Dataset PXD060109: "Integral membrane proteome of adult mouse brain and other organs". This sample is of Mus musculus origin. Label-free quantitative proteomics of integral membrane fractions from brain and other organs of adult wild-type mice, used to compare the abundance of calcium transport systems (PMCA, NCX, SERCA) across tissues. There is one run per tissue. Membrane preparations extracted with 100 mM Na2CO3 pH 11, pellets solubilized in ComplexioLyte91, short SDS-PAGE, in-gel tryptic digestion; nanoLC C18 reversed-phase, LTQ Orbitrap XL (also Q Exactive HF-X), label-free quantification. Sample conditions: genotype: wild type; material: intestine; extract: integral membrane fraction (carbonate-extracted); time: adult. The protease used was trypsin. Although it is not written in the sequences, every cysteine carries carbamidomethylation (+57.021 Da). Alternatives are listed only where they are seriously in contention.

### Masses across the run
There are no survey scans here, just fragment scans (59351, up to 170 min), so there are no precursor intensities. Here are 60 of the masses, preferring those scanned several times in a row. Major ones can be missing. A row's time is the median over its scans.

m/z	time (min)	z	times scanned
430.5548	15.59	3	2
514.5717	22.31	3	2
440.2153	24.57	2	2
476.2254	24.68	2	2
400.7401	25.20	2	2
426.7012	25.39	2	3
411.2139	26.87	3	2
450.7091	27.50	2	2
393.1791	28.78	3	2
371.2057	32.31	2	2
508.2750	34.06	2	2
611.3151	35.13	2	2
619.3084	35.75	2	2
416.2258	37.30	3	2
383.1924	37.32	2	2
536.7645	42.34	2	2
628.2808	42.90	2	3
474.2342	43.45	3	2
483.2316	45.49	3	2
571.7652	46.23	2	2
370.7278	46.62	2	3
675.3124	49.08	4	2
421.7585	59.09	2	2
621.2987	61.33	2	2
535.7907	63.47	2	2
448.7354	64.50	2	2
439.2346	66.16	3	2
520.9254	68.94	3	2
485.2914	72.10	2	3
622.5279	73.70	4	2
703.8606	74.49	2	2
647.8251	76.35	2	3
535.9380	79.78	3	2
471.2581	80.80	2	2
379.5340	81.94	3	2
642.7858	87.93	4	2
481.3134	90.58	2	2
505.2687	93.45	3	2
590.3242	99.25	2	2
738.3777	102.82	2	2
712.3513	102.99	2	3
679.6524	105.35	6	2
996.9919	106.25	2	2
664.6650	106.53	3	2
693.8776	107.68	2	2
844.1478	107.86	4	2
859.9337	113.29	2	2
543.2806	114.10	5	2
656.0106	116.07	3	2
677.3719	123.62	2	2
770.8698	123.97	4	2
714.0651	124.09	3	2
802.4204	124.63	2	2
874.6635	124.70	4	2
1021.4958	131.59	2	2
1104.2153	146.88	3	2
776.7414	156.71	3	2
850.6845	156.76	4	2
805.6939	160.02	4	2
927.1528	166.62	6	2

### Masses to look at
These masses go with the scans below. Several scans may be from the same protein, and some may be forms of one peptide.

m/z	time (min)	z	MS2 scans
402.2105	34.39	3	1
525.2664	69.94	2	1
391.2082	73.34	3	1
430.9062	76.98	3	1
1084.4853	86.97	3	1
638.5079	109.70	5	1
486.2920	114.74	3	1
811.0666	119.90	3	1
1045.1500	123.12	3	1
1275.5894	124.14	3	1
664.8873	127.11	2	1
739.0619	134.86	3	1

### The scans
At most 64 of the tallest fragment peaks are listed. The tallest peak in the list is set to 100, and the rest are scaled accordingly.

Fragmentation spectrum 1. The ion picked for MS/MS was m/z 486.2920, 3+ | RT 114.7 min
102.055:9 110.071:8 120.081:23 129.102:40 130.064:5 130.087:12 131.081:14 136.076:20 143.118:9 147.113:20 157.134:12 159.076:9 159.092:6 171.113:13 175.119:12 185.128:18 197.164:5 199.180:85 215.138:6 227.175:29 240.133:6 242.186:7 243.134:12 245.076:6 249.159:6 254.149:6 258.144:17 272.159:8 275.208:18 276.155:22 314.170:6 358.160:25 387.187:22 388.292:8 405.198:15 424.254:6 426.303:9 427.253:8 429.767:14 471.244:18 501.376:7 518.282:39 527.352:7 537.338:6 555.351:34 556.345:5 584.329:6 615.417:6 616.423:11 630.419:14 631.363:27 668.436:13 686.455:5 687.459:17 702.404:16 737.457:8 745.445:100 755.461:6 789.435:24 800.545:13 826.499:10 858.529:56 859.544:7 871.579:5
Peptide matches:
1. KLALELSALIEEK: 0.99
Source protein: Melanoma inhibitory activity protein 2 (Mia2, Q91ZV0)
Fragment assignments: 102.06 -> imm(E) | 129.10 -> y1-H2O | 130.09 -> y1-NH3 | 147.11 -> y1 | 242.19 -> b2 | 254.15 -> int. LSA-H2O | 258.14 -> y2-H2O | 272.16 -> int. LSA | 276.16 -> y2 | 314.17 -> int. ALE | 387.19 -> y3-H2O | 405.20 -> y3 | 426.30 -> b4 | 427.25 -> int. LALE | 518.28 -> y4 | 527.35 -> a5 | 537.34 -> b5-H2O | 555.35 -> b5 | 631.36 -> y5 | 668.44 -> b6 | 702.40 -> y6 | 737.46 -> b7-H2O | 755.46 -> b7 | 789.44 -> y7 | 826.50 -> b8

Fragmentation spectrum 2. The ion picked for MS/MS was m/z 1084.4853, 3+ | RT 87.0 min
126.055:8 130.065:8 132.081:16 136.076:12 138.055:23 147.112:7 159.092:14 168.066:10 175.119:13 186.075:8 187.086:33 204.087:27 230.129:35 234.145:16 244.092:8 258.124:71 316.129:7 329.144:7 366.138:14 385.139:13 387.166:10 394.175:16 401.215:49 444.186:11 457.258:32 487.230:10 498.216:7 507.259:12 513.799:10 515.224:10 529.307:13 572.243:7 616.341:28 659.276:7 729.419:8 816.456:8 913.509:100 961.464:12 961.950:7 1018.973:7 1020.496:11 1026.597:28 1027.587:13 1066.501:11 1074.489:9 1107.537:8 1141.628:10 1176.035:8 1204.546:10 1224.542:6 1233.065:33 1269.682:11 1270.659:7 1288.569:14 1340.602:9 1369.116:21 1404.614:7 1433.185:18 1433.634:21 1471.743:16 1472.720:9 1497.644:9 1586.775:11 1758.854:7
Peptide matches:
1. AWEGAGSQGGGEQDYTADSDQDLPSLSKPER: 0.99
Source protein: Melanoma inhibitory activity protein 2 (Mia2, Q91ZV0)
Fragment assignments: 136.08 -> imm(Y) | 159.09 -> imm(W) | 175.12 -> y1 | 230.13 -> a2 | 244.09 -> int. QD | 258.12 -> b2 | 316.13 -> int. WE | 387.17 -> b3 | 401.22 -> y3 | 444.19 -> b4 | 457.26 -> y8²⁺ | 487.23 -> a5 | 513.80 -> y9²⁺ | 515.22 -> b5 | 529.31 -> y4 | 572.24 -> b6 | 616.34 -> y5 | 659.28 -> b7 | 729.42 -> y6 | 816.46 -> y7 | 913.51 -> y8 | 961.46 -> y17²⁺ | 1018.97 -> y18²⁺ | 1026.60 -> y9 | 1074.49 -> y19-NH3²⁺ | 1141.63 -> y10 | 1176.04 -> y21²⁺ | 1204.55 -> y22²⁺ | 1224.54 -> y23-NH3²⁺ | 1233.07 -> y23²⁺ | 1269.68 -> y11 | 1288.57 -> y24-NH3²⁺ | 1340.60 -> y25²⁺ | 1369.12 -> y26²⁺ | 1404.61 -> y27²⁺ | 1471.74 -> y13 | 1497.64 -> y29²⁺ | 1586.78 -> y14 | 1758.85 -> y16

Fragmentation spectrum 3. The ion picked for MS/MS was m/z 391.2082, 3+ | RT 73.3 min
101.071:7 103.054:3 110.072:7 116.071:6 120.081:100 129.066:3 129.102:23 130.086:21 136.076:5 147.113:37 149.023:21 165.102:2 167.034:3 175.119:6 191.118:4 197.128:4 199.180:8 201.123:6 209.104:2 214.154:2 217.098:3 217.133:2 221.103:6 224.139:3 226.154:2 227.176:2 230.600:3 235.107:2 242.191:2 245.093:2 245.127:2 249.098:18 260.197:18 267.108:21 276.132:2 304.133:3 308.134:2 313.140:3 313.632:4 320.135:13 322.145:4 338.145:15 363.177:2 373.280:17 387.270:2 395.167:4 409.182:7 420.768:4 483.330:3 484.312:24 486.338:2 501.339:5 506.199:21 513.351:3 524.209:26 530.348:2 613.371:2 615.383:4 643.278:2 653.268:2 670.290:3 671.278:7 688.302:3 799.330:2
Peptide matches:
1. EHAADFQLLK: 0.99
Source protein: Melanoma inhibitory activity protein 2 (Mia2, Q91ZV0)
Fragment assignments: 101.07 -> imm(Q) | 110.07 -> imm(H) | 120.08 -> imm(F) | 129.10 -> y1-H2O | 130.09 -> y1-NH3 | 147.11 -> y1 | 199.18 -> int. LL-CO | 209.10 -> int. HA | 227.18 -> int. LL | 249.10 -> b2-H2O | 260.20 -> y2 | 267.11 -> b2 | 276.13 -> int. FQ | 320.14 -> b3-H2O | 338.15 -> b3 | 373.28 -> y3 | 395.17 -> int. HAAD | 409.18 -> b4 | 483.33 -> y4-H2O | 484.31 -> y4-NH3 | 501.34 -> y4 | 506.20 -> b5-H2O | 524.21 -> b5 | 643.28 -> a6 | 653.27 -> b6-H2O | 671.28 -> b6 | 799.33 -> b7

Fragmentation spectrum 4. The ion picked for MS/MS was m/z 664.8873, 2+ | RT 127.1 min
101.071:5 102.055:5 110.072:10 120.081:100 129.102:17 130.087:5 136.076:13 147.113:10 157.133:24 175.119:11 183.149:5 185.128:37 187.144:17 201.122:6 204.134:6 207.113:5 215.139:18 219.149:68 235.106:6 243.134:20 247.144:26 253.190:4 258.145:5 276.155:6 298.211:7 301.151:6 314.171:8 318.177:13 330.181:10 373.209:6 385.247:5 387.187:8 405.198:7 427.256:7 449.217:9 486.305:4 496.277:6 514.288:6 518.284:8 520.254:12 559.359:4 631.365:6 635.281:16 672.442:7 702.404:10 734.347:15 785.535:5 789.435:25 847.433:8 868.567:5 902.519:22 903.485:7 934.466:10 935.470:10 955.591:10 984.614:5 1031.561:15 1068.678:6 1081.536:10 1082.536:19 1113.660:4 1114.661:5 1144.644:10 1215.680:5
Relative to scan 1, the neutral mass is about 128.09 Da lighter. Shared peaks include that scan's y1, y2, y3, y4, y5, y6 and y7. Shifted by that mass: scan 1's b4 to 298.21 (b3 here), b5 to 427.26 (b4 here).
Peptide matches:
1. LALELSALIEEK: 0.99
Source protein: Melanoma inhibitory activity protein 2 (Mia2, Q91ZV0)
Fragment assignments: 102.06 -> imm(E) | 129.10 -> y1-H2O | 130.09 -> y1-NH3 | 147.11 -> y1 | 157.13 -> a2 | 185.13 -> b2 | 258.15 -> y2-H2O | 276.16 -> y2 | 298.21 -> b3 | 314.17 -> int. ALE | 385.25 -> int. LSAL | 387.19 -> y3-H2O | 405.20 -> y3 | 427.26 -> b4 | 518.28 -> y4 | 631.37 -> y5 | 702.40 -> y6 | 789.44 -> y7 | 902.52 -> y8 | 1031.56 -> y9 | 1144.64 -> y10 | 1215.68 -> y11

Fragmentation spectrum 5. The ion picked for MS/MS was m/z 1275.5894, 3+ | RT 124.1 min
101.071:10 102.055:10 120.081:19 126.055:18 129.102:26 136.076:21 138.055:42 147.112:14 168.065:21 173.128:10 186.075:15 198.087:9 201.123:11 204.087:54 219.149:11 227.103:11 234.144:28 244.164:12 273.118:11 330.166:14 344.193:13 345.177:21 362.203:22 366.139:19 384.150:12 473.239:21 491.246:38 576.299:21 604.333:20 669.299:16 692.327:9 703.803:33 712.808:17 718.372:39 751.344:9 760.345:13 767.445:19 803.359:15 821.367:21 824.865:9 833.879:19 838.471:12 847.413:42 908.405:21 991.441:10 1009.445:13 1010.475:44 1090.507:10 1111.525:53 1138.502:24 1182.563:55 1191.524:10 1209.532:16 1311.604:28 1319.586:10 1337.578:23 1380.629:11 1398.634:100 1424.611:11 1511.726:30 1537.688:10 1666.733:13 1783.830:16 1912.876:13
Peptide matches:
1. EASFEKESTEAQSLEFVEGSQISEATYENLEQSK: 0.99
Source protein: Melanoma inhibitory activity protein 2 (Mia2, Q91ZV0)
Fragment assignments: 101.07 -> imm(Q) | 102.06 -> a1 | 120.08 -> imm(F) | 129.10 -> y1-H2O | 136.08 -> imm(Y) | 147.11 -> y1 | 173.13 -> int. SL-CO | 201.12 -> int. SL | 234.14 -> y2 | 273.12 -> int. GSQ | 330.17 -> int. SLE | 344.19 -> y3-H2O | 345.18 -> y3-NH3 | 362.20 -> y3 | 473.24 -> y4-H2O | 491.25 -> y4 | 604.33 -> y5 | 669.30 -> b12²⁺ | 692.33 -> b6 | 703.80 -> b13-H2O²⁺ | 712.81 -> b13²⁺ | 718.37 -> y6 | 760.35 -> b14-H2O²⁺ | 803.36 -> b7-H2O | 821.37 -> b7 | 824.87 -> b15-H2O²⁺ | 833.88 -> b15²⁺ | 847.41 -> y7 | 908.41 -> b8 | 991.44 -> b9-H2O | 1009.45 -> b9 | 1010.48 -> y8 | 1111.53 -> y9 | 1138.50 -> b10 | 1182.56 -> y10 | 1191.52 -> b11-H2O | 1209.53 -> b11 | 1311.60 -> y11 | 1319.59 -> b12-H2O | 1337.58 -> b12 | 1380.63 -> y12-H2O | 1398.63 -> y12 | 1424.61 -> b13 | 1511.73 -> y13 | 1537.69 -> b14 | 1666.73 -> b15 | 1783.83 -> y16 | 1912.88 -> b17

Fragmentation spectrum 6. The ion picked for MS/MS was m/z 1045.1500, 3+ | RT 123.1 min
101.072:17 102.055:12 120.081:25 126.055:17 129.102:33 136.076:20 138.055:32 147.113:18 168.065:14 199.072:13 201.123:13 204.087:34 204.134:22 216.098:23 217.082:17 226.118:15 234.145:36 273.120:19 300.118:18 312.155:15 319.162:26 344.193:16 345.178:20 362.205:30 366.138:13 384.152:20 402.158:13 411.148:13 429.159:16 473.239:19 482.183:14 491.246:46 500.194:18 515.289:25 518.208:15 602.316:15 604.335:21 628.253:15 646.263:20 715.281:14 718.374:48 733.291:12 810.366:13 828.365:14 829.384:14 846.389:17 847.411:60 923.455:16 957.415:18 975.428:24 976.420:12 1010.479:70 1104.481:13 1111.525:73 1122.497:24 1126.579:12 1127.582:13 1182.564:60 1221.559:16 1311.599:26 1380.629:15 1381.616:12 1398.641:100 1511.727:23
Relative to scan 5, this peptide measures about 691.32 Da lighter. The peaks in common include that scan's y6, y7, y8, y9, y10, y11, y12 and y13. Moved by the same mass: that scan's b8 to 217.08 (b2 here), b11 to 518.21 (b5 here), b12 to 646.26 (b6 here), b13 to 733.29 (b7 here), b14 to 846.39 (b8 here).
Peptide matches:
1. ESTEAQSLEFVEGSQISEATYENLEQSK: 0.99
Source protein: Melanoma inhibitory activity protein 2 (Mia2, Q91ZV0)
Fragment assignments: 101.07 -> imm(Q) | 102.06 -> a1 | 120.08 -> imm(F) | 129.10 -> y1-H2O | 136.08 -> imm(Y) | 147.11 -> y1 | 199.07 -> b2-H2O | 201.12 -> int. SL | 216.10 -> int. QS | 217.08 -> b2 | 234.15 -> y2 | 273.12 -> int. GSQ | 300.12 -> b3-H2O | 344.19 -> y3-H2O | 345.18 -> y3-NH3 | 362.21 -> y3 | 429.16 -> b4-H2O | 473.24 -> y4-H2O | 491.25 -> y4 | 500.19 -> b5-H2O | 518.21 -> b5 | 604.34 -> y5 | 628.25 -> b6-H2O | 646.26 -> b6 | 715.28 -> b7-H2O | 718.37 -> y6 | 733.29 -> b7 | 828.37 -> b8-H2O | 846.39 -> b8 | 847.41 -> y7 | 957.42 -> b9-H2O | 975.43 -> b9 | 1010.48 -> y8 | 1104.48 -> b10-H2O | 1111.53 -> y9 | 1122.50 -> b10 | 1182.56 -> y10 | 1221.56 -> b11 | 1311.60 -> y11 | 1380.63 -> y12-H2O | 1381.62 -> y12-NH3 | 1398.64 -> y12 | 1511.73 -> y13

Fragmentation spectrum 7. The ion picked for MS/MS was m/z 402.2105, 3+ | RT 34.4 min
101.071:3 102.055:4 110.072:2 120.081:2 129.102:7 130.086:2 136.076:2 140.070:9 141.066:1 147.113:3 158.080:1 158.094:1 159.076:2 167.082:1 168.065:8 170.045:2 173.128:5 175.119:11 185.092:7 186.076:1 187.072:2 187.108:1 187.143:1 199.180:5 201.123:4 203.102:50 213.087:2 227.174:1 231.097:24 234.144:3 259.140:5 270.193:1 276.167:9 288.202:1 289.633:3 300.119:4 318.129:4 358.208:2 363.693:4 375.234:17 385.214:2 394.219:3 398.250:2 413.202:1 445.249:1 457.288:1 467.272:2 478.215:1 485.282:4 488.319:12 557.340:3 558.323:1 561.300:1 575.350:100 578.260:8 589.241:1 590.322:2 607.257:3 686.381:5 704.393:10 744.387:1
Peptide matches:
1. RIQSLEDESK: 0.90
Source protein: Melanoma inhibitory activity protein 2 (Mia2, Q91ZV0)
Fragment assignments: 101.07 -> imm(Q) | 102.06 -> imm(E) | 129.10 -> y1-H2O | 130.09 -> y1-NH3 | 147.11 -> y1 | 231.10 -> y4-NH3²⁺ | 234.14 -> y2 | 270.19 -> b2 | 398.25 -> b3 | 457.29 -> a4 | 467.27 -> b4-H2O | 478.22 -> y4 | 485.28 -> b4 | 589.24 -> y5-H2O | 607.26 -> y5

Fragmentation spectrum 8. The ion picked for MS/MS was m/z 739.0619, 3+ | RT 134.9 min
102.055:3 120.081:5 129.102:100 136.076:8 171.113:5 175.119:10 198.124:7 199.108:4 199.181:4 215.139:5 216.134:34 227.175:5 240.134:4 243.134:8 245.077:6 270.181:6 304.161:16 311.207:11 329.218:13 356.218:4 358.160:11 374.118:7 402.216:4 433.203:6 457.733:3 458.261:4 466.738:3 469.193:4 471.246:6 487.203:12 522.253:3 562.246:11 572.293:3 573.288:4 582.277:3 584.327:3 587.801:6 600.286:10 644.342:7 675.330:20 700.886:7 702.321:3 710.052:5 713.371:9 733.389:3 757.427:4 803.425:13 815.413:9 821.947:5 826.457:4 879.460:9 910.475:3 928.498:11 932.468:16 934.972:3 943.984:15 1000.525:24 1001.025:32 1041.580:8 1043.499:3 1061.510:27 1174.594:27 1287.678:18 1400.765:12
Peptide matches:
1. SKLEDEILLLEEKLEEER: 0.99
Source protein: Melanoma inhibitory activity protein 2 (Mia2, Q91ZV0)
Fragment assignments: 102.06 -> imm(E) | 175.12 -> y1 | 198.12 -> b2-H2O | 199.11 -> b2-NH3 | 199.18 -> int. IL-CO | 215.14 -> int. LE-CO | 216.13 -> b2 | 227.18 -> int. IL | 243.13 -> int. LE | 245.08 -> int. ED | 304.16 -> y2 | 311.21 -> b3-H2O | 329.22 -> b3 | 356.22 -> int. EIL | 358.16 -> int. LED | 374.12 -> int. EDE | 402.22 -> y6²⁺ | 433.20 -> y3 | 457.73 -> y7-H2O²⁺ | 458.26 -> b4 | 466.74 -> y7²⁺ | 471.25 -> int. DEIL | 487.20 -> int. LEDE | 522.25 -> y8-H2O²⁺ | 562.25 -> y4 | 573.29 -> b5 | 587.80 -> y9²⁺ | 644.34 -> y10²⁺ | 675.33 -> y5 | 700.89 -> y11²⁺ | 710.05 -> y17³⁺ | 733.39 -> p-NH3³⁺ | 757.43 -> y12²⁺ | 803.43 -> y6 | 815.41 -> b7 | 821.95 -> y13²⁺ | 879.46 -> y14²⁺ | 928.50 -> b8 | 932.47 -> y7 | 934.97 -> y15-H2O²⁺ | 943.98 -> y15²⁺ | 1000.53 -> y16²⁺ | 1001.03 -> y16²⁺ iso1 | 1041.58 -> b9 | 1043.50 -> y8-H2O | 1061.51 -> y8 | 1174.59 -> y9 | 1287.68 -> y10 | 1400.77 -> y11

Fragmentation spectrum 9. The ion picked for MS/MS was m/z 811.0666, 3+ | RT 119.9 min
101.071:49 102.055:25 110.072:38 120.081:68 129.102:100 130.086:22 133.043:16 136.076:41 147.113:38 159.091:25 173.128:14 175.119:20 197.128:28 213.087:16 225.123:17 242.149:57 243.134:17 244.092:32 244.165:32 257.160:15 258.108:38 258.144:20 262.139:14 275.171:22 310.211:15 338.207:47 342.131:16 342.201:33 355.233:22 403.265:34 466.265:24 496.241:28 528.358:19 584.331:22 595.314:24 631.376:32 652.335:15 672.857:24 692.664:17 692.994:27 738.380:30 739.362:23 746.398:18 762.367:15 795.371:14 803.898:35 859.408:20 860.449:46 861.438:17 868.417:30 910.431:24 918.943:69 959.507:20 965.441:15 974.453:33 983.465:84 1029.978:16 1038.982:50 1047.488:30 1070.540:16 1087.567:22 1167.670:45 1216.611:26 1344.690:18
Peptide matches:
1. [Gln->pyro-Glu]-QLLQETEMMKEQVNDLDKQK: 0.99
Source protein: Melanoma inhibitory activity protein 2 (Mia2, Q91ZV0)
Fragment assignments: 101.07 -> imm(Q) | 102.06 -> imm(E) | 129.10 -> y1-H2O | 130.09 -> y1-NH3 | 147.11 -> y1 | 197.13 -> a2 | 225.12 -> b2 | 242.15 -> int. LQ | 257.16 -> y2-H2O | 258.11 -> int. QE | 258.14 -> y2-NH3 | 275.17 -> y2 | 310.21 -> a3 | 338.21 -> b3 | 355.23 -> int. LLQ | 403.27 -> y3 | 466.27 -> b4 | 595.31 -> b5 | 631.38 -> y5 | 672.86 -> y11²⁺ | 738.38 -> y12²⁺ | 746.40 -> y6 | 803.90 -> y13²⁺ | 859.41 -> y14-H2O²⁺ | 860.45 -> y7 | 868.42 -> y14²⁺ | 910.43 -> y15-NH3²⁺ | 918.94 -> y15²⁺ | 959.51 -> y8 | 974.45 -> y16-H2O²⁺ | 983.47 -> y16²⁺ | 1038.98 -> y17-NH3²⁺ | 1047.49 -> y17²⁺ | 1070.54 -> y9-NH3 | 1087.57 -> y9 | 1216.61 -> y10

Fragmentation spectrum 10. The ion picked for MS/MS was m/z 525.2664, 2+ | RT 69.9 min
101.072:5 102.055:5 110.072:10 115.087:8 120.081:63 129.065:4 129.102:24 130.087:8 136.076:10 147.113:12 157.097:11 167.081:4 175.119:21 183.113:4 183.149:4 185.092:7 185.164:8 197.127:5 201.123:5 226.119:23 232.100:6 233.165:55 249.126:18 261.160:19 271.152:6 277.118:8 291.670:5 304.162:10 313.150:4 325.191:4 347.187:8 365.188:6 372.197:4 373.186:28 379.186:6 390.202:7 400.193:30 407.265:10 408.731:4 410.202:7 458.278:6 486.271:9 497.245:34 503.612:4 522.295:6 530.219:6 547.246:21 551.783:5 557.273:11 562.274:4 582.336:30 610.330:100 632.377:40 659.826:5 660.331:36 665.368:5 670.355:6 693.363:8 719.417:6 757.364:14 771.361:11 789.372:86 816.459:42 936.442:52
Peptide matches:
1. IFEINEER: 0.99
Source protein: Melanoma inhibitory activity protein 2 (Mia2, Q91ZV0)
Fragment assignments: 102.06 -> imm(E) | 120.08 -> imm(F) | 175.12 -> y1 | 233.17 -> a2 | 261.16 -> b2 | 304.16 -> y2 | 390.20 -> b3 | 530.22 -> y4-NH3 | 547.25 -> y4 | 660.33 -> y5 | 771.36 -> y6-H2O | 789.37 -> y6 | 936.44 -> y7

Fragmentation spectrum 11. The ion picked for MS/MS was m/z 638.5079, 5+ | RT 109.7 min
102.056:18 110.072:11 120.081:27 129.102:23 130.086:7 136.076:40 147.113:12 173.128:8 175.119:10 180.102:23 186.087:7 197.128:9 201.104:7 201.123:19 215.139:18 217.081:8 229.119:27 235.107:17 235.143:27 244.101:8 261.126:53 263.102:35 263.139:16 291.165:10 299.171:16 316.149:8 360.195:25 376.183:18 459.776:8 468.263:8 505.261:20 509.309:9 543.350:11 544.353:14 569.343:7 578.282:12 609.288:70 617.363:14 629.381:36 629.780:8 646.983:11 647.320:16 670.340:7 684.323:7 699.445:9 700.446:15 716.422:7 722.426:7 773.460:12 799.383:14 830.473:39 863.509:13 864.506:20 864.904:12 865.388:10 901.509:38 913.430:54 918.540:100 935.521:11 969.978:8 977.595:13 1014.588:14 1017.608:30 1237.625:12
Peptide matches:
1. YVLSDIDSEVELPMEEHEGVHFKPSSSK: 0.90
Source protein: Melanoma inhibitory activity protein 2 (Mia2, Q91ZV0)
Fragment assignments: 102.06 -> imm(E) | 110.07 -> imm(H) | 120.08 -> imm(F) | 129.10 -> y1-H2O | 130.09 -> y1-NH3 | 136.08 -> imm(Y) | 147.11 -> y1 | 235.14 -> a2 | 263.14 -> b2 | 316.15 -> int. LSD | 505.26 -> y5 | 578.28 -> b5 | 609.29 -> y16³⁺ | 646.98 -> y17³⁺ | 647.32 -> y17³⁺ iso1 | 670.34 -> y12²⁺ | 799.38 -> y14²⁺ | 864.90 -> y15²⁺ | 913.43 -> y16²⁺ | 969.98 -> y17²⁺

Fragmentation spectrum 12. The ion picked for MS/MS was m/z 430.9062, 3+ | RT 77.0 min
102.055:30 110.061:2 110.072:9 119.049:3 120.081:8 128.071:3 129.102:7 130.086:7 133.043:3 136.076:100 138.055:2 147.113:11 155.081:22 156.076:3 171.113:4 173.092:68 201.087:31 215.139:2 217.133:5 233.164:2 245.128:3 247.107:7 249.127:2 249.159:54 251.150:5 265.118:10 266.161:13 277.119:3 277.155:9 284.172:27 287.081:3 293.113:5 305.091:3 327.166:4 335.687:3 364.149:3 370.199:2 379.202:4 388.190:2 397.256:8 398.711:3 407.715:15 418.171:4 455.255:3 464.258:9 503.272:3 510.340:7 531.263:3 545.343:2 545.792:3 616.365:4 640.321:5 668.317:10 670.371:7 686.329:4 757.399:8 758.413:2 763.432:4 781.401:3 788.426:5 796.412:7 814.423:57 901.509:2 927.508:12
Relative to scan 10, this peptide measures about 241.18 Da heavier. Moved by the same mass: that scan's y2 to 545.34 (y4 here), y4 to 788.43 (y6 here), y5 to 901.51 (y7 here).
Peptide matches:
1. IFEINEERLK: 0.90
Source protein: Melanoma inhibitory activity protein 2 (Mia2, Q91ZV0)
Fragment assignments: 102.06 -> imm(E) | 120.08 -> imm(F) | 129.10 -> y1-H2O | 130.09 -> y1-NH3 | 147.11 -> y1 | 233.16 -> a2 | 545.34 -> y4 | 788.43 -> y6 | 901.51 -> y7
Likely also present: AEYLGSCLLHK, charge 3, m/z 430.89; its peaks: 201.09 -> b2 | 284.17 -> y2 | 364.15 -> b3 | 397.26 -> y3 | 510.34 -> y4 | 670.37 -> y5 | 757.40 -> y6 | 814.42 -> y7 | 927.51 -> y8

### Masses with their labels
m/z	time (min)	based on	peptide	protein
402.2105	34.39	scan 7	RIQSLEDESK	Mia2
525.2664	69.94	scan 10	IFEINEER	Mia2
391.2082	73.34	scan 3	EHAADFQLLK	Mia2
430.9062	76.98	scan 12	IFEINEERLK	Mia2
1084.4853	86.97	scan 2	AWEGAGSQGGGEQDYTADSDQDLPSLSKPER	Mia2
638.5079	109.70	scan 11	YVLSDIDSEVELPMEEHEGVHFKPSSSK	Mia2
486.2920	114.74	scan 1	KLALELSALIEEK	Mia2
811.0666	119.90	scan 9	[Gln->pyro-Glu]-QLLQETEMMKEQVNDLDKQK	Mia2
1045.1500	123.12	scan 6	ESTEAQSLEFVEGSQISEATYENLEQSK	Mia2
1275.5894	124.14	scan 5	EASFEKESTEAQSLEFVEGSQISEATYENLEQSK	Mia2
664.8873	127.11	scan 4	LALELSALIEEK	Mia2
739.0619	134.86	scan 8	SKLEDEILLLEEKLEEER	Mia2

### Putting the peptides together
- Scans 1, 2, 3, 4, 5, 6, 7, 8, 9, 10, 11 and 12: 12 peptides of Melanoma inhibitory activity protein 2 (Mia2, Q91ZV0). These scans cover residues 195-225, 513-540, 578-587, 667-679, 702-753, 769-778, 793-802 and 821-840 of its 1396 residues.